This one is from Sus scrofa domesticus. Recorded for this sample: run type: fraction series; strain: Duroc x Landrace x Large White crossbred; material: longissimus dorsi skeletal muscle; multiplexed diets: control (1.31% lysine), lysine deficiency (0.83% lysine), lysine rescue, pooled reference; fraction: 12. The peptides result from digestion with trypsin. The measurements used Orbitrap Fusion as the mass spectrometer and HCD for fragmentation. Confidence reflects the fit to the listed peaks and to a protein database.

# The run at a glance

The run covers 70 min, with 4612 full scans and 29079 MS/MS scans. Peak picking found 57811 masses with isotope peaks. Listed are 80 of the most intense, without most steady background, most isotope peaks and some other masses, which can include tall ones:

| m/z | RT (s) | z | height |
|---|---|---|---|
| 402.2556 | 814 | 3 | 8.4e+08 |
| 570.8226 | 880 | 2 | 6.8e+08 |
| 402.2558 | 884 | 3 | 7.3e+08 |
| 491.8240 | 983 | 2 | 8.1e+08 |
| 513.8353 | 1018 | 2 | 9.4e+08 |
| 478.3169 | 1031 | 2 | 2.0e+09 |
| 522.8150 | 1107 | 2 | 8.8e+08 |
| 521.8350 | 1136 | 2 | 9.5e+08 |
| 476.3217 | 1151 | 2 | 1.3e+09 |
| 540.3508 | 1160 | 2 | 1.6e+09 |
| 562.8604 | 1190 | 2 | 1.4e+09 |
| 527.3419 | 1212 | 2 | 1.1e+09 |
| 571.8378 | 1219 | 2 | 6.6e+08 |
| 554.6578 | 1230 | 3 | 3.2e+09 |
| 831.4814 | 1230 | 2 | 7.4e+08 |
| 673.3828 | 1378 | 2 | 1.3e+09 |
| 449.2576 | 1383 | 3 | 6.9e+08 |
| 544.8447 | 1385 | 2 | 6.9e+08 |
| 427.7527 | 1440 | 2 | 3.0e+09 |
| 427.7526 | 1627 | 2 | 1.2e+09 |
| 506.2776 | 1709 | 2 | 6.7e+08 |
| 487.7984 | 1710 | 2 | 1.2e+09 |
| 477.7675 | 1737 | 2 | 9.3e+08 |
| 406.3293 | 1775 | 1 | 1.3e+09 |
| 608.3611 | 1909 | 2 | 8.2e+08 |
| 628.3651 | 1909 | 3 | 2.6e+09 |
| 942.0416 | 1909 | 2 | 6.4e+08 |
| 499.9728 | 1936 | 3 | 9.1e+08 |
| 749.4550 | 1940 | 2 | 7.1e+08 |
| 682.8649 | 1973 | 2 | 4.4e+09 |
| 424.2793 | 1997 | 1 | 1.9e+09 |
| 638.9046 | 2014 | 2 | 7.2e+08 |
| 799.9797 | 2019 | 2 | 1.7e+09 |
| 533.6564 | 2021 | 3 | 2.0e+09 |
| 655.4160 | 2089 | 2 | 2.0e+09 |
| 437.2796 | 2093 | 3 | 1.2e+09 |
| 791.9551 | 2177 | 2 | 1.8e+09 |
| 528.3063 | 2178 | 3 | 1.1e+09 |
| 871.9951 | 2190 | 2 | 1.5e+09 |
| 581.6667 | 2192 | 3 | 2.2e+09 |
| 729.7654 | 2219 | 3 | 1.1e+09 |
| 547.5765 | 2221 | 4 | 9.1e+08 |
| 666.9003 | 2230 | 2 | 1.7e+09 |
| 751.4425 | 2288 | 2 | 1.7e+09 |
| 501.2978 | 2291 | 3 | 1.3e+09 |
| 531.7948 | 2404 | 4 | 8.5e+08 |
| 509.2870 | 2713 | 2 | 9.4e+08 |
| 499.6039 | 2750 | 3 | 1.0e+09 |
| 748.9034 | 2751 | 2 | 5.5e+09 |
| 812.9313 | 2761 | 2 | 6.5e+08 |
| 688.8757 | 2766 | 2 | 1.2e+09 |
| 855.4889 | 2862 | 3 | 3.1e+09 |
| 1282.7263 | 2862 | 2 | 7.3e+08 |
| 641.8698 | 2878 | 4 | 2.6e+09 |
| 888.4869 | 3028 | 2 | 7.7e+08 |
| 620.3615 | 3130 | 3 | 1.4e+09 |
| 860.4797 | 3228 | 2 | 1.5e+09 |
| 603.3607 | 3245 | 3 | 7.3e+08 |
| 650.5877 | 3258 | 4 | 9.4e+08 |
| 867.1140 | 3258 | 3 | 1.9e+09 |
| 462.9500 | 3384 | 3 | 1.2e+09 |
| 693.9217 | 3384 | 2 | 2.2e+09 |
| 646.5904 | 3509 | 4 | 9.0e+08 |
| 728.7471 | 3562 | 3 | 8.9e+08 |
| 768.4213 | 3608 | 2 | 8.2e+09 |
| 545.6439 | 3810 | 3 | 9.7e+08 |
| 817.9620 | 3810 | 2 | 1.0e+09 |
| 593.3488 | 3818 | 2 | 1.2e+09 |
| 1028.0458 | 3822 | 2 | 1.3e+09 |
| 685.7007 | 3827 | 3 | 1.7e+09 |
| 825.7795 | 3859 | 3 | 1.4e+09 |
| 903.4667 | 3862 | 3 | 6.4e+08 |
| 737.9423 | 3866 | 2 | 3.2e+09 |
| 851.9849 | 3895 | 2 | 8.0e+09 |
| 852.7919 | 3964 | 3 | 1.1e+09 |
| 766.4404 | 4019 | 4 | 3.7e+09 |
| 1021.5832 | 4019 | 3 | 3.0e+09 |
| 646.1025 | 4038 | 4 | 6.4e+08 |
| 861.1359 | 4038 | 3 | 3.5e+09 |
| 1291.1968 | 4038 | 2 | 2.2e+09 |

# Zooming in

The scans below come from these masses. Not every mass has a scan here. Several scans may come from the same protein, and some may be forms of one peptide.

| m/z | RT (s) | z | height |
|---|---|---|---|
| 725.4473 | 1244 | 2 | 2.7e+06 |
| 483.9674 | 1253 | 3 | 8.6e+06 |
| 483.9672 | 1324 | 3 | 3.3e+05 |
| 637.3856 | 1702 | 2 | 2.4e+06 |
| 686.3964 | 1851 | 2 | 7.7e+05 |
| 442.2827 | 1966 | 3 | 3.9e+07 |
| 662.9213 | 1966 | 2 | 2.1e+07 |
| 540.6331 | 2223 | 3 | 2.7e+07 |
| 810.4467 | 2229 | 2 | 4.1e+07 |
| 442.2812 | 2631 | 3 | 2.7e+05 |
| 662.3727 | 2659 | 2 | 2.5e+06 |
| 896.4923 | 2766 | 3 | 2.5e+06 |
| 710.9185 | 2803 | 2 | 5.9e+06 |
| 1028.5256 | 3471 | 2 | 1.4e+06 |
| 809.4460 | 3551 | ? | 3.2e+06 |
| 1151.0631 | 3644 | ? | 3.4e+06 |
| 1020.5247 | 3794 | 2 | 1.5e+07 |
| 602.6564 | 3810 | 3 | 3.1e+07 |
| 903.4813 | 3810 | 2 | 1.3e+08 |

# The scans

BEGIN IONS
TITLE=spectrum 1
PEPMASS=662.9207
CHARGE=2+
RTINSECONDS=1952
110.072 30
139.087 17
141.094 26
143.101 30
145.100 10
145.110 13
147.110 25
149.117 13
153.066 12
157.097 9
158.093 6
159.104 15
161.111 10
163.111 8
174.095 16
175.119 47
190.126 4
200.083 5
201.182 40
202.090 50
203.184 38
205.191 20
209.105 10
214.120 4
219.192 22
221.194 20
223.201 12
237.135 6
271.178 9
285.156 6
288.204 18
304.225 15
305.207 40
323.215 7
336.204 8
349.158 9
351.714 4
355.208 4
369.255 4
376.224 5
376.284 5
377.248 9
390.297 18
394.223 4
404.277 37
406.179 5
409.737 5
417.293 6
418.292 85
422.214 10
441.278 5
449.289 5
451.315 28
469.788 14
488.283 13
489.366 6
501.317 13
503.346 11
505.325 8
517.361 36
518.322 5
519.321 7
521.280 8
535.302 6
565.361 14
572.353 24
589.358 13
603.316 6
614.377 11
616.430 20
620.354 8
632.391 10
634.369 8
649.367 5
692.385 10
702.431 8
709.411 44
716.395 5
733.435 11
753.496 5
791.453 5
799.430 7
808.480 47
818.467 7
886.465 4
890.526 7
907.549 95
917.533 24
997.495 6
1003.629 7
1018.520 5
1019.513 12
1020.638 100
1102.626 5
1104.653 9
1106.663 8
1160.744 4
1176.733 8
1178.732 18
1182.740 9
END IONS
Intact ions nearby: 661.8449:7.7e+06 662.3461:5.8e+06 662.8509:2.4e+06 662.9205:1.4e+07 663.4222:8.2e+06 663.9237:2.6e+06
Suggested sequence: (+304.21)-IVVHAGGVIR (prob. 99%)
Source protein: Titin (A0A480SN35)
Fragment assignments:
  110.07 Imm-H
  158.09 y1-NH3
  175.12 y1
  214.12 internal GGV
  271.18 y2-NH3
  285.16 internal AGGV
  288.20 y2
  336.20 internal VVH
  355.21 y7²⁺
  390.30 a1
  418.29 b1
  441.28 b6²⁺
  469.79 b7²⁺
  489.37 a2
  501.32 y5
  517.36 b2
  519.32 b8²⁺
  572.35 y6
  616.43 b3
  692.39 y7-NH3
  709.41 y7
  753.50 b4
  791.45 y8-NH3
  808.48 y8
  890.53 y9-NH3
  907.55 y9

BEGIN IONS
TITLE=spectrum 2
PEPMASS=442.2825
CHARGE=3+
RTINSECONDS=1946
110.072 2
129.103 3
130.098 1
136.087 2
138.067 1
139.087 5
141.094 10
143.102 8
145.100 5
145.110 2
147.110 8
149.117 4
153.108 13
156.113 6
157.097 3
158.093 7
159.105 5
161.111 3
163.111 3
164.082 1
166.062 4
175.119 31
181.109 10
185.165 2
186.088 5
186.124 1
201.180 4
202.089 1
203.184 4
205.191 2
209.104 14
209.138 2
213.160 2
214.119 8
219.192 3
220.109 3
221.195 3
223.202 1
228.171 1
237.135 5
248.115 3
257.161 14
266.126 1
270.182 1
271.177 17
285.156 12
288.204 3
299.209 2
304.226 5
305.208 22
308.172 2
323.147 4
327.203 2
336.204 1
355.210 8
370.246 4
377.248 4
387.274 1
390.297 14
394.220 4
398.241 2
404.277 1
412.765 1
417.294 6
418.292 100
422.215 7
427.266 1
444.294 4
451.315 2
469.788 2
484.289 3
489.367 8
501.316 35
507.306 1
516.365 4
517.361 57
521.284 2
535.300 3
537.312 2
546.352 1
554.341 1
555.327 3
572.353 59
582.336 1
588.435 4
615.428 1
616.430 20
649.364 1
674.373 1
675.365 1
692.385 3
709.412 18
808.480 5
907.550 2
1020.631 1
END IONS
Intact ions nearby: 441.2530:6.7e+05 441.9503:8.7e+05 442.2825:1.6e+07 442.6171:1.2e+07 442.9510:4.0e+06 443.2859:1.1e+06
The same neutral mass as scan 1, in a different charge state and at about the same time. The peaks in common include that scan's y1, y2, y5, y6, y7, y7²⁺, y8 and y9.
Suggested sequence: (+304.21)-IVVHAGGVIR (prob. 99%)
Source protein: Titin (A0A480SN35)
Fragment assignments:
  110.07 Imm-H
  129.10 internal GV-CO
  157.10 internal GV
  158.09 y1-NH3
  175.12 y1
  181.11 internal HA-CO
  185.17 internal VI-CO
  186.09 internal AGG
  209.10 internal HA
  213.16 internal VI
  214.12 internal GGV
  237.14 internal VH
  266.13 internal HAG
  270.18 internal GVI
  271.18 y2-NH3
  285.16 internal AGGV
  288.20 y2
  308.17 internal VHA
  323.15 internal HAGG
  327.20 internal GGVI
  336.20 internal VVH
  355.21 y7²⁺
  370.25 y3-NH3
  377.25 b4²⁺
  387.27 y3
  412.77 b5²⁺
  427.27 y4-NH3
  444.29 y4
  469.79 b7²⁺
  484.29 y5-NH3
  489.37 a2
  501.32 y5
  517.36 b2
  555.33 y6-NH3
  572.35 y6
  588.44 a3
  616.43 b3
  692.39 y7-NH3
  709.41 y7
  808.48 y8
  907.55 y9

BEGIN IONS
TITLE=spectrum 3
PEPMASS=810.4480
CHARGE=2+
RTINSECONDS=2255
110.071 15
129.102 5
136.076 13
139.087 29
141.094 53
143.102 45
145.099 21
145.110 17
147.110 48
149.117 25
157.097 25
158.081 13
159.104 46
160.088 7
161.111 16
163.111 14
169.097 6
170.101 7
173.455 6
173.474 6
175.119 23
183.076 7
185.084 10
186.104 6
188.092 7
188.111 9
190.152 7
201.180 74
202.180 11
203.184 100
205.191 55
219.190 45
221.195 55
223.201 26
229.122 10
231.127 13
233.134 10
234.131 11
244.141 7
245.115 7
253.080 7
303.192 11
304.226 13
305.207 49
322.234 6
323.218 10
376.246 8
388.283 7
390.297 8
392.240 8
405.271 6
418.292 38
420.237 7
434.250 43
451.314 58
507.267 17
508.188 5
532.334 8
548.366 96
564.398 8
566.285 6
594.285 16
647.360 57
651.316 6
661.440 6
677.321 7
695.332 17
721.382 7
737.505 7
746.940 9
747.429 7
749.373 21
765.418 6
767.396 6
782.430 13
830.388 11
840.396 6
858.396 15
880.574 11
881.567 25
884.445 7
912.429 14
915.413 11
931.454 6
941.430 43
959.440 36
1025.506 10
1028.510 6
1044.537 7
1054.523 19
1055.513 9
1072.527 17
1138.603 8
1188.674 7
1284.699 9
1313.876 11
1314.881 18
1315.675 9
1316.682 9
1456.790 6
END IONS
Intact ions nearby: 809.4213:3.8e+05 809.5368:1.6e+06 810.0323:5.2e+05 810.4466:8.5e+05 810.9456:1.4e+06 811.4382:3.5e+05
Suggested sequence: (+304.21)-EC(+57.02)TYTIPK(+304.21) (prob. 99%)
Source protein: Titin (A0A480SN35)
Fragment assignments:
  136.08 Imm-Y
  434.25 b1
  451.31 y1
  548.37 y2
  566.29 a2
  594.29 b2
  677.32 b3-H2O
  695.33 b3
  858.40 b4
  941.43 b5-H2O
  959.44 b5
  1044.54 a6
  1054.52 b6-H2O
  1072.53 b6

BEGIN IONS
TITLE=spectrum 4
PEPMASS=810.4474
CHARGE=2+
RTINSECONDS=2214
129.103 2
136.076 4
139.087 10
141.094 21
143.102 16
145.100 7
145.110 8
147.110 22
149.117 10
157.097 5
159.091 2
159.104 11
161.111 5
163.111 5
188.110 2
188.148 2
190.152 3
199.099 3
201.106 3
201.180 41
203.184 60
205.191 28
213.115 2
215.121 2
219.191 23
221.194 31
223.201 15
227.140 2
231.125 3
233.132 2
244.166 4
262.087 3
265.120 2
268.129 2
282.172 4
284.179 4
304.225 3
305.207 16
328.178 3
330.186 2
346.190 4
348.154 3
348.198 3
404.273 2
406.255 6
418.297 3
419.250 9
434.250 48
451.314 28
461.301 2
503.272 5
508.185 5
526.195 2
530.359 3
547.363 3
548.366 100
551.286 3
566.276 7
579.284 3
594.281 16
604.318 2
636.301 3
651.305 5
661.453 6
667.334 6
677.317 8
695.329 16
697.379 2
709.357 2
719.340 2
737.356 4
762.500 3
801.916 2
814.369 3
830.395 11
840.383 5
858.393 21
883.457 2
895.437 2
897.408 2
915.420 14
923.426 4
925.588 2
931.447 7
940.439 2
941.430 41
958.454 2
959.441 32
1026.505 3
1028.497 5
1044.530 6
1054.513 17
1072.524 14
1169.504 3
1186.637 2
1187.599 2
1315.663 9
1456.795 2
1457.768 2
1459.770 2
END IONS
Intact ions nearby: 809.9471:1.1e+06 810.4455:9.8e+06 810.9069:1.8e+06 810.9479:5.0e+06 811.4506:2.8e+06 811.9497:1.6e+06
Same precursor as scan 3. Shared peaks include that scan's b1, b2, b3, b4, b5, b6, y1 and y2.
Suggested sequence: (+304.21)-EC(+57.02)TYTIPK(+304.21) (prob. 99%)
Source protein: Titin (A0A480SN35)
Fragment assignments:
  136.08 Imm-Y
  406.26 a1
  434.25 b1
  451.31 y1
  526.20 internal C(+57.02)TYT
  530.36 y2-H2O
  548.37 y2
  594.28 b2
  661.45 y3
  667.33 a3
  677.32 b3-H2O
  695.33 b3
  762.50 y4
  830.40 a4
  840.38 b4-H2O
  858.39 b4
  931.45 a5
  941.43 b5-H2O
  959.44 b5
  1044.53 a6
  1054.51 b6-H2O
  1072.52 b6
  1186.64 y7

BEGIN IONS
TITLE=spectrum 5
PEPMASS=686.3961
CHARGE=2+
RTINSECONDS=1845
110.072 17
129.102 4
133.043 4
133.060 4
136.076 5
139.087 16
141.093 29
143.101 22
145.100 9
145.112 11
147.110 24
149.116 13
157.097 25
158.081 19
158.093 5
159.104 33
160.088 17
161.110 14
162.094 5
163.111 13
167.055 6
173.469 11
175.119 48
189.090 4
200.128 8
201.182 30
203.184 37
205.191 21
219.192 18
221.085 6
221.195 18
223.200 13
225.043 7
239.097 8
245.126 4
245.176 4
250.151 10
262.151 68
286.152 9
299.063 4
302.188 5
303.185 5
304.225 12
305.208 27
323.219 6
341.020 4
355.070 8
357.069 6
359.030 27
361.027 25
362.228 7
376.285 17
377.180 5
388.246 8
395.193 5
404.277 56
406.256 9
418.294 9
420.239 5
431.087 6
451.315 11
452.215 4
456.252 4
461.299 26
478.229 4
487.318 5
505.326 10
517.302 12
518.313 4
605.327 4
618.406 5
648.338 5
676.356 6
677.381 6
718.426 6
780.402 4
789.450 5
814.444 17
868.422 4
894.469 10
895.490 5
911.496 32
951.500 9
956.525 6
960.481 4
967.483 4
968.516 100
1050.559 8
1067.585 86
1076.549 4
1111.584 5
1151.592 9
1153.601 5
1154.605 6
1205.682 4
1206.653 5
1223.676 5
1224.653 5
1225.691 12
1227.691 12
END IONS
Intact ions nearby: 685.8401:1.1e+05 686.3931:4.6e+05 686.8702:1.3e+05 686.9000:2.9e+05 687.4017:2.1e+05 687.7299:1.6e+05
Suggested sequence: (+304.21)-VGPPAETIQR (prob. 99%)
Source protein: Titin (A0A480SN35)
Fragment assignments:
  158.09 y1-NH3
  175.12 y1
  286.15 y2-NH3
  376.29 a1
  395.19 internal PPAE
  404.28 b1
  456.25 y8²⁺
  461.30 b2
  517.30 y4
  677.38 p-H2O²⁺
  814.44 y7
  894.47 y8-NH3
  911.50 y8
  951.50 y9-NH3
  956.53 b7
  968.52 y9

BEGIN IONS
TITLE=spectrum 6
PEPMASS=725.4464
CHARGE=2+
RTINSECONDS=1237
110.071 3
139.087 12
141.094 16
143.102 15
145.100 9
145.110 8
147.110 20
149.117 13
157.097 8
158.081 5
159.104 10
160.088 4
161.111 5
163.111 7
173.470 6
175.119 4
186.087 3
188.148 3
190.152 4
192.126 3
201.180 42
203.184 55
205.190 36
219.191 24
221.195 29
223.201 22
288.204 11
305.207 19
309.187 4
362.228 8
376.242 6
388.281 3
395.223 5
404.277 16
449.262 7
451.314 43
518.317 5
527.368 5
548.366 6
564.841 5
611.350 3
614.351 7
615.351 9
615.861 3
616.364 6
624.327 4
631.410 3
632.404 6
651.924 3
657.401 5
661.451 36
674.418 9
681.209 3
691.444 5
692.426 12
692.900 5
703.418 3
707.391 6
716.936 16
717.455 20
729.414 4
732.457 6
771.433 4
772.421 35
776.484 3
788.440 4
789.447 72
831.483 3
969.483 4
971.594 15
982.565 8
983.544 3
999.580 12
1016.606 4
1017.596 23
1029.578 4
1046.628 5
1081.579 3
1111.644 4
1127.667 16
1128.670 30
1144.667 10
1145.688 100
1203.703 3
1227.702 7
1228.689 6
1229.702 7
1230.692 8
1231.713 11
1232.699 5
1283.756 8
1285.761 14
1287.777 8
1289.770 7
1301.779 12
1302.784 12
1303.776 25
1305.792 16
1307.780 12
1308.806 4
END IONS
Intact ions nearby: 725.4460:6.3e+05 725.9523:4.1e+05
Suggested sequence: (+304.21)-VNRDPIK(+304.21) (prob. 90%)
Source protein: Titin (A0A480SN35)
Fragment assignments:
  305.21 intact tag
  395.22 b4²⁺
  404.28 b1
  451.31 y1
  518.32 b2
  657.40 b3-NH3
  661.45 y3
  674.42 b3
  716.94 p-NH3²⁺
  771.43 b4-H2O
  772.42 b4-NH3
  776.48 y4
  789.45 b4
  982.57 b6-NH3
  999.58 b6
  1029.58 y6-NH3
  1046.63 y6

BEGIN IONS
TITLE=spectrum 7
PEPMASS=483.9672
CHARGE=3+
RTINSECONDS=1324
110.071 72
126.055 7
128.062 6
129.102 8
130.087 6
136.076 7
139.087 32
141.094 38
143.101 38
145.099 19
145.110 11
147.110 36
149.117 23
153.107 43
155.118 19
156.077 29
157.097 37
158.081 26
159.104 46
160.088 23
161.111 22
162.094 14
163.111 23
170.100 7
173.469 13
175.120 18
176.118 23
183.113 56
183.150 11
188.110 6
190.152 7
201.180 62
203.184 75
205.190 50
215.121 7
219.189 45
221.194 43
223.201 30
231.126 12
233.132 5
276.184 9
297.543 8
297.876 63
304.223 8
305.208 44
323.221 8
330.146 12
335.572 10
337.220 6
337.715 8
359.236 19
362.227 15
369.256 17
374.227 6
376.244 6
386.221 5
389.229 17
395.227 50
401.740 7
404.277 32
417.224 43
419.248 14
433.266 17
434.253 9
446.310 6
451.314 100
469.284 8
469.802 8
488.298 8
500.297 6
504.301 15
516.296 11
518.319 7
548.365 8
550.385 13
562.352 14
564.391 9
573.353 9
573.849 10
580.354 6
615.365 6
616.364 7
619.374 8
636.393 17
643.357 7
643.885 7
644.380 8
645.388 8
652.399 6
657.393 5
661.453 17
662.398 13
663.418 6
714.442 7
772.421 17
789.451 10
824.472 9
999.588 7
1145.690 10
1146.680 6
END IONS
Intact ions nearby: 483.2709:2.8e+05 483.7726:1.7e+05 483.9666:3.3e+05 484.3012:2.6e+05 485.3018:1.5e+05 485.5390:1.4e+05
The same neutral mass as scan 6, in a different charge state. Recurring here: scan 6's b1, b2, b4, b4²⁺, b6, y1 and y3.
Suggested sequence: (+304.21)-VNRDPIK(+304.21) (prob. 90%)
Source protein: Titin (A0A480SN35)
Fragment assignments:
  337.72 b3²⁺
  386.22 b4-H2O²⁺
  395.23 b4²⁺
  404.28 b1
  451.31 y1
  500.30 b6²⁺
  518.32 b2
  564.39 y2
  657.39 b3-NH3
  661.45 y3
  772.42 b4-NH3
  789.45 b4
  999.59 b6

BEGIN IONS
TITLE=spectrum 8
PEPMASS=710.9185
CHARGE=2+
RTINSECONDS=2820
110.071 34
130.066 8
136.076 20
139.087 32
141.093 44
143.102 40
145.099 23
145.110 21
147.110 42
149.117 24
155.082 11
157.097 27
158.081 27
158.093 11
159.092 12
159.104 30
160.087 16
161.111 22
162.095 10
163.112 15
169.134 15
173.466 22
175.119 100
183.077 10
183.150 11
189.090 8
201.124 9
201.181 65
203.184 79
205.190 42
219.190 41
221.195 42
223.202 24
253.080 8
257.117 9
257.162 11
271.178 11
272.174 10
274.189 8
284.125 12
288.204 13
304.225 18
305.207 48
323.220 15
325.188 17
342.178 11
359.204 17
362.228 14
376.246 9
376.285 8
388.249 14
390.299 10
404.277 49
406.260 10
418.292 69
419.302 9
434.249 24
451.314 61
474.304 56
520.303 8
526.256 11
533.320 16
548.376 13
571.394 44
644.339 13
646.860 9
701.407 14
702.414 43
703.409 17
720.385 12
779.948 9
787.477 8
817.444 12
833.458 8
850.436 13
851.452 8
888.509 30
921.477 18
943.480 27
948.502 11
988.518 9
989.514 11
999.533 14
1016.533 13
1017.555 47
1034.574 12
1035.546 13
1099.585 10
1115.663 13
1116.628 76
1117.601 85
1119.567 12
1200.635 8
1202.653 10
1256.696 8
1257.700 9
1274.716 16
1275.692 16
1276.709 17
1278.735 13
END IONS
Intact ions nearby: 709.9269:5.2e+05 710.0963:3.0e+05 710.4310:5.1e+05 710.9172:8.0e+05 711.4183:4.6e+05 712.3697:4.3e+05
Suggested sequence: (+304.21)-VETTDALVIR (prob. 99%)
Source protein: Titin (A0A480SN35)
Fragment assignments:
  158.09 y1-NH3
  175.12 y1
  271.18 y2-NH3
  288.20 y2
  376.29 a1
  404.28 b1
  533.32 b2
  571.39 y5
  702.41 p-NH3²⁺
  787.48 y7
  850.44 b5
  888.51 y8
  921.48 b6
  999.53 y9-H2O
  1017.56 y9
  1034.57 b7

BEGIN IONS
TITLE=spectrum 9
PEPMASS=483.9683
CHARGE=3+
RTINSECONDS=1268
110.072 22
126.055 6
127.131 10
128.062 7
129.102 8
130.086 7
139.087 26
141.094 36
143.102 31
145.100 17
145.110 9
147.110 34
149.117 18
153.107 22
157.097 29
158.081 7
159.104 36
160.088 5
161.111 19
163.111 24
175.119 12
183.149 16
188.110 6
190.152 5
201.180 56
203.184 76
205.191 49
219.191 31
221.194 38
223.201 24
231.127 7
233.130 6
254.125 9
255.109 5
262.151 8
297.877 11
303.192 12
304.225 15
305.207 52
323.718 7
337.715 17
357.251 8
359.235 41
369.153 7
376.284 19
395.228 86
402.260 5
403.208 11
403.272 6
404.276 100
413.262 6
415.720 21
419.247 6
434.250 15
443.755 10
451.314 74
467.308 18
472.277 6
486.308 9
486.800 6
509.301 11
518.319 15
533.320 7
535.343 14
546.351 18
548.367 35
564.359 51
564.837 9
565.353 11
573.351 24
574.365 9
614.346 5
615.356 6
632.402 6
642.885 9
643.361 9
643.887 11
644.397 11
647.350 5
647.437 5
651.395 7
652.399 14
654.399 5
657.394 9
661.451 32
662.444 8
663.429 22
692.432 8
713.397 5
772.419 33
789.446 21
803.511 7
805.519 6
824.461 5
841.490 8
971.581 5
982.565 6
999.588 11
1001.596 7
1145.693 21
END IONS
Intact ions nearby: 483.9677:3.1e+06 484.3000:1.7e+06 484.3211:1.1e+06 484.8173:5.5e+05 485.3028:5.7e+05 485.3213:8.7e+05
The same precursor as scan 7. Recurring here: scan 7's b1, b2, b3²⁺, b4, b4²⁺, b6, y1 and y3.
Suggested sequence: (+304.21)-VNRDPIK(+304.21) (prob. 98%)
Source protein: Titin (A0A480SN35)
Fragment assignments:
  337.72 b3²⁺
  376.28 a1
  395.23 b4²⁺
  404.28 b1
  443.76 b5²⁺
  451.31 y1
  518.32 b2
  657.39 b3-NH3
  661.45 y3
  772.42 b4-NH3
  789.45 b4
  982.57 b6-NH3
  999.59 b6

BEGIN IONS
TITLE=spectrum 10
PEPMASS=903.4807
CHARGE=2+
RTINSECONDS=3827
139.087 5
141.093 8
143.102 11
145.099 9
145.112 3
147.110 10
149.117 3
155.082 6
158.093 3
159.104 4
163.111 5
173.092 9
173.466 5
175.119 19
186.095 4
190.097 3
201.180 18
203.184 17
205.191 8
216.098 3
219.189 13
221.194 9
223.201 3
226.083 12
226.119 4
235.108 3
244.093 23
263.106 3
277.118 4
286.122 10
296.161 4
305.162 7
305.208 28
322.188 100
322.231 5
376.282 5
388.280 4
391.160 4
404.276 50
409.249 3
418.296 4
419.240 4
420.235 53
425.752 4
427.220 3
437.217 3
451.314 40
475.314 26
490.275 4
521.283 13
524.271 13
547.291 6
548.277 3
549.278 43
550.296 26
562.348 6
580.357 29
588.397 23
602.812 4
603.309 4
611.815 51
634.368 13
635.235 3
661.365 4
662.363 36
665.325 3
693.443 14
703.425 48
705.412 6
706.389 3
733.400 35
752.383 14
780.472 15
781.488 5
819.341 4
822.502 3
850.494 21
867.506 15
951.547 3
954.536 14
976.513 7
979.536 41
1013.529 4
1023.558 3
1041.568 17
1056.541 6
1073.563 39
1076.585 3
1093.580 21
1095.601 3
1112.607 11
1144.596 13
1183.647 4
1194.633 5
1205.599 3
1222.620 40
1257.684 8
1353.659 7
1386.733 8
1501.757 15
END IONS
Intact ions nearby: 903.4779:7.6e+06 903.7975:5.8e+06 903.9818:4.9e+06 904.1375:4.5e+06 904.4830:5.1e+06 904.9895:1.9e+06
Suggested sequence: (+304.21)-DELAPPTLDLDFR (prob. 99%)
Source protein: Titin (A0A480SN35)
Fragment assignments:
  158.09 y1-NH3
  175.12 y1
  296.16 internal PPT
  305.16 y2-NH3
  322.19 y2
  420.24 b1
  427.22 internal PTLD
  437.22 y3
  521.28 a2
  524.27 internal PPTLD
  549.28 b2
  550.30 y4
  634.37 a3
  662.36 b3
  665.33 y5
  705.41 a4
  733.40 b4
  976.51 y8
  1056.54 y9-NH3
  1073.56 y9
  1144.60 y10
  1257.68 y11
  1386.73 y12

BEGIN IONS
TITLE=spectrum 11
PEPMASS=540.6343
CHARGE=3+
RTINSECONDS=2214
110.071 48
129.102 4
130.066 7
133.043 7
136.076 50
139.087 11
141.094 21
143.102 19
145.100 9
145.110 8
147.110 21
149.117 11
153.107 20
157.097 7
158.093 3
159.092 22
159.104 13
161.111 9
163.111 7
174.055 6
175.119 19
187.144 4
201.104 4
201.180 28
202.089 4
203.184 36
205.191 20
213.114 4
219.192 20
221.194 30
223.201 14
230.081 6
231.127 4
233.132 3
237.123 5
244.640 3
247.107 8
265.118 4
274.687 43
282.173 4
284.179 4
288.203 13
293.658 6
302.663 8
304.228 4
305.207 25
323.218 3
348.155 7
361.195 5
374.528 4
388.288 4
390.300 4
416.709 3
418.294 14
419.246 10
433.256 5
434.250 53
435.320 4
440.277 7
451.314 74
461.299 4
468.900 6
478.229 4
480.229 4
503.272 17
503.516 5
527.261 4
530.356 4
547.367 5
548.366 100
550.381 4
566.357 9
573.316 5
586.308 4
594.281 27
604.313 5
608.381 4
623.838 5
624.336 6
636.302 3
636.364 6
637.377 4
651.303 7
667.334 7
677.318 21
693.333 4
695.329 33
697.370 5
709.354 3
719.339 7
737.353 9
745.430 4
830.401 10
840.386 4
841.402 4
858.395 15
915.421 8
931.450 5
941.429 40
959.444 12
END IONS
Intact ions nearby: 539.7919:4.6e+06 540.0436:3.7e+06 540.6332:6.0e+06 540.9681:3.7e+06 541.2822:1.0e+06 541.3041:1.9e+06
The same neutral mass as scan 3, in a different charge state. The peaks in common include scan 3's b1, b2, b3, b4, b5, y1 and y2.
Suggested sequence: (+304.21)-EC(+57.02)TYTIPK(+304.21) (prob. 99%)
Source protein: Titin (A0A480SN35)
Fragment assignments:
  133.04 Imm-C(cam)
  136.08 Imm-Y
  274.69 y2²⁺
  434.25 b1
  451.31 y1
  530.36 y2-H2O
  548.37 y2
  594.28 b2
  667.33 a3
  677.32 b3-H2O
  695.33 b3
  830.40 a4
  840.39 b4-H2O
  858.40 b4
  941.43 b5-H2O
  959.44 b5

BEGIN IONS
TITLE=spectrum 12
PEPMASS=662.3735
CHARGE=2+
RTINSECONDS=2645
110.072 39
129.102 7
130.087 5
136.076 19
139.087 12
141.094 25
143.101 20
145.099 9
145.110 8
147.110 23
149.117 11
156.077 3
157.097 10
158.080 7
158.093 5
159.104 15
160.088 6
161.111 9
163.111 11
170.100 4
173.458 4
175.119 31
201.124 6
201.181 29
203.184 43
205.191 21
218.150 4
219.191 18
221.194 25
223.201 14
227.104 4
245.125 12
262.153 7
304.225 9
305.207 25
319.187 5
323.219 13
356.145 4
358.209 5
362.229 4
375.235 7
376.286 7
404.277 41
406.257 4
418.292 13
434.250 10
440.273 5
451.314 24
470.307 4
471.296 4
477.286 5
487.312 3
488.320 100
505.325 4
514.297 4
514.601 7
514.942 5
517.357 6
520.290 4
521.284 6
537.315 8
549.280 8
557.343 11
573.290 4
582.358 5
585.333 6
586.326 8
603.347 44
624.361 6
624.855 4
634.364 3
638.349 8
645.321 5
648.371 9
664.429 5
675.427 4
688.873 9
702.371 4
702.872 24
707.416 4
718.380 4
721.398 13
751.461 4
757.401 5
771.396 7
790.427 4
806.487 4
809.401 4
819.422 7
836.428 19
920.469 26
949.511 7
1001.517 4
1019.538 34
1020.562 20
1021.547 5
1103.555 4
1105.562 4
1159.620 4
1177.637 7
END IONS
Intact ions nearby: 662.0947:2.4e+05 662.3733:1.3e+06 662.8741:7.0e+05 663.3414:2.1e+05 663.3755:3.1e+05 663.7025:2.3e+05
Suggested sequence: (+304.21)-VTTDN(+0.98)LLSR (prob. 99%)
Source protein: Titin (A0A480SN35)
Fragment assignments:
  158.09 y1-NH3
  175.12 y1
  245.13 y2-NH3
  262.15 y2
  358.21 y3-NH3
  375.24 y3
  376.29 a1
  404.28 b1
  470.31 y4-H2O
  471.30 y4-NH3
  487.31 b2-H2O
  488.32 y4
  505.33 b2
  585.33 y5-H2O
  586.33 y5-NH3
  603.35 y5
  718.38 y6
  721.40 b4
  819.42 y7
  836.43 b5
  920.47 y8
  949.51 b6

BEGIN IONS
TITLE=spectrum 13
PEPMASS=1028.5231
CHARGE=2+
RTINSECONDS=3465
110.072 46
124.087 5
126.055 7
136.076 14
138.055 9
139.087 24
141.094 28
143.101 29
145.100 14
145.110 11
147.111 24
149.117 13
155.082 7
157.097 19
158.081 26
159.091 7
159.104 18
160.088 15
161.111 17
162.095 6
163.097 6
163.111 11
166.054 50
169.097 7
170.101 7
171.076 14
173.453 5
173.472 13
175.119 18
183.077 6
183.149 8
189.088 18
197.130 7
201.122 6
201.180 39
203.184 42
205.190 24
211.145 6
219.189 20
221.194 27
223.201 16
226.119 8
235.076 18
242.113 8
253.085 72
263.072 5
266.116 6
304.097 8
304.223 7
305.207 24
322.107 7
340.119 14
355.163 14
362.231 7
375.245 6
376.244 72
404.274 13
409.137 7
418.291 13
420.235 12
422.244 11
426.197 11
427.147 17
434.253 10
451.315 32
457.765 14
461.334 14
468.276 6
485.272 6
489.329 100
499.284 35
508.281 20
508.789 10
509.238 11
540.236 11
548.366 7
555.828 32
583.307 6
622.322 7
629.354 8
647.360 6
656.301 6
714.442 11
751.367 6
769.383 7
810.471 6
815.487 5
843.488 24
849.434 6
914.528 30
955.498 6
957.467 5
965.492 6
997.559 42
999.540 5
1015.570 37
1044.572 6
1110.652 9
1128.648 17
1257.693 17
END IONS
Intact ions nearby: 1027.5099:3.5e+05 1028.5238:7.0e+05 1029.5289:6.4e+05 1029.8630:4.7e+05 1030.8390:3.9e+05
Suggested sequence: (+304.21)-ALPQEATIESTAISSSM(+15.99) (prob. 99%)
Source protein: Titin (A0A480SN35)
Fragment assignments:
  166.05 y1
  189.09 y2-CH4SO
  235.08 y2-H2O
  253.09 y2
  322.11 y3-H2O
  340.12 y3
  355.16 internal PQE
  376.24 b1
  409.14 y4-H2O
  426.20 internal PQEA
  427.15 y4
  461.33 a2
  489.33 b2
  540.24 y5
  714.44 b4
  815.49 a5
  843.49 b5
  914.53 b6
  997.56 b7-H2O
  1015.57 b7
  1110.65 b8-H2O
  1128.65 b8
  1257.69 b9

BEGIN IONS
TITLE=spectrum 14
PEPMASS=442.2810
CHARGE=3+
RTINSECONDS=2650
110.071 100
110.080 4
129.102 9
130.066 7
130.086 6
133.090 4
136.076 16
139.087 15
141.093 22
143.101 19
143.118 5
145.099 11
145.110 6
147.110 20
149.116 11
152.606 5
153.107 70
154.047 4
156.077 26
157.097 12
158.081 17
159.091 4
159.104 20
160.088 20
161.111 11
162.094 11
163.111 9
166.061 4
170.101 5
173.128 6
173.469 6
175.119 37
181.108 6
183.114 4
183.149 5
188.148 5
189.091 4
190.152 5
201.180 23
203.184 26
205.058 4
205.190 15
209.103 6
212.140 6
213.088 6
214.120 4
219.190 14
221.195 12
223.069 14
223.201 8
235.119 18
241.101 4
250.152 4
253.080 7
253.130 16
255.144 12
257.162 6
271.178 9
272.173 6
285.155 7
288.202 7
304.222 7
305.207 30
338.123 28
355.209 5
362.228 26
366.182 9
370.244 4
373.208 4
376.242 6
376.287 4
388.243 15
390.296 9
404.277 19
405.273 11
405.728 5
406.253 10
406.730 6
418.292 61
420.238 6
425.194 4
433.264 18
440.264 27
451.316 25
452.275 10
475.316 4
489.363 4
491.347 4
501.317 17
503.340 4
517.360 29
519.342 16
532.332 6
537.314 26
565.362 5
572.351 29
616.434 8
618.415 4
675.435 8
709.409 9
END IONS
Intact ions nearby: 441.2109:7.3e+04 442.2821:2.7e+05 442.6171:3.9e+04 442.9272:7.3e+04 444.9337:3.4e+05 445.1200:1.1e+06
The same precursor as scan 2, but 12 min later. Recurring here: scan 2's b2, b3, y1, y2, y5, y6, y7 and y7²⁺.
Suggested sequence: (+304.21)-IVVHAGGVIR (prob. 99%)
Source protein: Titin (A0A480SN35)
Fragment assignments:
  110.07 Imm-H
  175.12 y1
  214.12 internal GGV
  271.18 y2-NH3
  285.16 internal AGGV
  288.20 y2
  355.21 y7²⁺
  370.24 y3-NH3
  418.29 b1
  501.32 y5
  517.36 b2
  572.35 y6
  616.43 b3
  709.41 y7

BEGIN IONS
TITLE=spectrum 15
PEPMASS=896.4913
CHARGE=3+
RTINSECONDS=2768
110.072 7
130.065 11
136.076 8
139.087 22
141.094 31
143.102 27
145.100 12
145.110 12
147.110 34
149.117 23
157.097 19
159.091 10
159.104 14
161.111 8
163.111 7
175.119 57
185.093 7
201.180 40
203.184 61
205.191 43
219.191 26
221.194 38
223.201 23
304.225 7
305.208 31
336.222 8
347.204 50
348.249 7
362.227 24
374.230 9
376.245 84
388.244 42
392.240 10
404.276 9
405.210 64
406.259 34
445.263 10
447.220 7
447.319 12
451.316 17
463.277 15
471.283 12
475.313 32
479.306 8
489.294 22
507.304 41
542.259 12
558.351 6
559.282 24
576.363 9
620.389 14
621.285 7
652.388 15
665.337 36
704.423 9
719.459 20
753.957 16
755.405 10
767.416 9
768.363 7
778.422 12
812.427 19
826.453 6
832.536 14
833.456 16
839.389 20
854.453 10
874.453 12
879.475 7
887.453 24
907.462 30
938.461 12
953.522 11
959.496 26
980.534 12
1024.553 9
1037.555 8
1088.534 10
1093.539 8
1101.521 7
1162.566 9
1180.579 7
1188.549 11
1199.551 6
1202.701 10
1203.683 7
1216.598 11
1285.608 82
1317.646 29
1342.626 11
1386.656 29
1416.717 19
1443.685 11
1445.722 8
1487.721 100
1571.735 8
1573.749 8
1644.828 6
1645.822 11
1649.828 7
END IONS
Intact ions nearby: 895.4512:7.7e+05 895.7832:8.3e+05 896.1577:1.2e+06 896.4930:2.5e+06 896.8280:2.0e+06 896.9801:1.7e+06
Suggested sequence: (+304.21)-SSADLEWSPPLK(+304.21)DGGSK(+304.21) selected as M+1 (prob. 90%)
Source protein: Titin (A0A480SN35)
Fragment assignments:
  159.09 Imm-W
  392.24 b1
  451.32 y1
  652.39 y4
  665.34 b4
  753.96 y9²⁺
  767.42 y5
  778.42 b5
  907.46 b6
  1037.56 b14-H2O²⁺
  1093.54 b7
  1162.57 b8-H2O
  1180.58 b8

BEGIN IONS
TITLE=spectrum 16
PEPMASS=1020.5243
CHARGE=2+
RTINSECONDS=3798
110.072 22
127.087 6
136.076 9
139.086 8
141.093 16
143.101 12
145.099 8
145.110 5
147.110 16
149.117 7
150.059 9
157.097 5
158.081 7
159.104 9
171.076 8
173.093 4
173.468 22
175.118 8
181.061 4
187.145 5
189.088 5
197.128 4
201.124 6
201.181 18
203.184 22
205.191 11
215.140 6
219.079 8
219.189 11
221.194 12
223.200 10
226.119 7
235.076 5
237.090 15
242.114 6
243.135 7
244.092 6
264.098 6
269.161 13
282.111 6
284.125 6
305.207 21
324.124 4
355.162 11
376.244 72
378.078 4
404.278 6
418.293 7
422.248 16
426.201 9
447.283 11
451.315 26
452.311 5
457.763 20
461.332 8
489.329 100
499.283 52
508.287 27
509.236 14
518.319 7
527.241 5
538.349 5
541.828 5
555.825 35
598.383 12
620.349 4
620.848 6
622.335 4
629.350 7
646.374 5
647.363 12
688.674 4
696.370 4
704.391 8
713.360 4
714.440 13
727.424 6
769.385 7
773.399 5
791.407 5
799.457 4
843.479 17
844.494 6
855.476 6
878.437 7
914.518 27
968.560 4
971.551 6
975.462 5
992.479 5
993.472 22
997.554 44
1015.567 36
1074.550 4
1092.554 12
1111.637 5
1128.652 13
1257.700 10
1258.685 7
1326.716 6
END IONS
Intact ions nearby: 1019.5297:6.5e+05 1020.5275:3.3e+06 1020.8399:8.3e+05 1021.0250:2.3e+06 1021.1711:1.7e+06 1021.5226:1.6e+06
Against scan 13, the neutral mass is about 16.00 Da lighter. Shared peaks include scan 13's b1, b2, b4, b5, b6, b7, b8 and b9. Moved by the same mass: that scan's y1 to 150.06, y2 to 237.09, y3 to 324.12.
Suggested sequence: (+304.21)-ALPQEATIESTAISSSM (prob. 99%)
Source protein: Titin (A0A480SN35)
Fragment assignments:
  150.06 y1
  219.08 y2-H2O
  237.09 y2
  324.12 y3
  355.16 internal PQE
  376.24 b1
  461.33 a2
  489.33 b2
  527.24 internal PQEAT
  714.44 b4
  843.48 b5
  914.52 b6
  997.55 b7-H2O
  1015.57 b7
  1111.64 b8-NH3
  1128.65 b8
  1257.70 b9
  1326.72 b10-H2O

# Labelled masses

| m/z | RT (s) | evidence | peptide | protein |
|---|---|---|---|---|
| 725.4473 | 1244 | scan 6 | (+304.21)-VNRDPIK(+304.21) | Titin (A0A480SN35) |
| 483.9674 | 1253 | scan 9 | (+304.21)-VNRDPIK(+304.21) | Titin (A0A480SN35) |
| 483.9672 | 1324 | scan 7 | (+304.21)-VNRDPIK(+304.21) | Titin (A0A480SN35) |
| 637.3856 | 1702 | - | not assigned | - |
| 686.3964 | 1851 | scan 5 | (+304.21)-VGPPAETIQR | Titin (A0A480SN35) |
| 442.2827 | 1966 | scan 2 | (+304.21)-IVVHAGGVIR | Titin (A0A480SN35) |
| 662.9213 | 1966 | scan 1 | (+304.21)-IVVHAGGVIR | Titin (A0A480SN35) |
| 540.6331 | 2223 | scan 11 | (+304.21)-EC(+57.02)TYTIPK(+304.21) | Titin (A0A480SN35) |
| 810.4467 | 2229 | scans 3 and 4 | (+304.21)-EC(+57.02)TYTIPK(+304.21) | Titin (A0A480SN35) |
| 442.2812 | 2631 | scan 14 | (+304.21)-IVVHAGGVIR | Titin (A0A480SN35) |
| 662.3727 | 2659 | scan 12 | (+304.21)-VTTDN(+0.98)LLSR | Titin (A0A480SN35) |
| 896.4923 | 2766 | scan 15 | (+304.21)-SSADLEWSPPLK(+304.21)DGGSK(+304.21) selected as M+1 | Titin (A0A480SN35) |
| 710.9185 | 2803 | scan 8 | (+304.21)-VETTDALVIR | Titin (A0A480SN35) |
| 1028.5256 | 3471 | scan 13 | (+304.21)-ALPQEATIESTAISSSM(+15.99) | Titin (A0A480SN35) |
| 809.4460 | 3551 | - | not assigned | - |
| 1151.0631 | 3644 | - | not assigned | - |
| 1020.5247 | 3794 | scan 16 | (+304.21)-ALPQEATIESTAISSSM | Titin (A0A480SN35) |
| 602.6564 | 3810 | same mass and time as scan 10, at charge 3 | (+304.21)-DELAPPTLDLDFR | Titin (A0A480SN35) |
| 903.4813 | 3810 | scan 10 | (+304.21)-DELAPPTLDLDFR | Titin (A0A480SN35) |

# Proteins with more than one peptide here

- Scans 1, 2, 3, 4, 5, 6, 7, 8, 9, 10, 11, 12, 13, 14, 15 and 16: 9 peptides of Titin (A0A480SN35). These scans cover residues 10768-10777, 11048-11055, 11141-11147, 11210-11226, 11309-11318, 11339-11355, 11477-11486, 11541-11549 and 11588-11600 of its 28113 residues.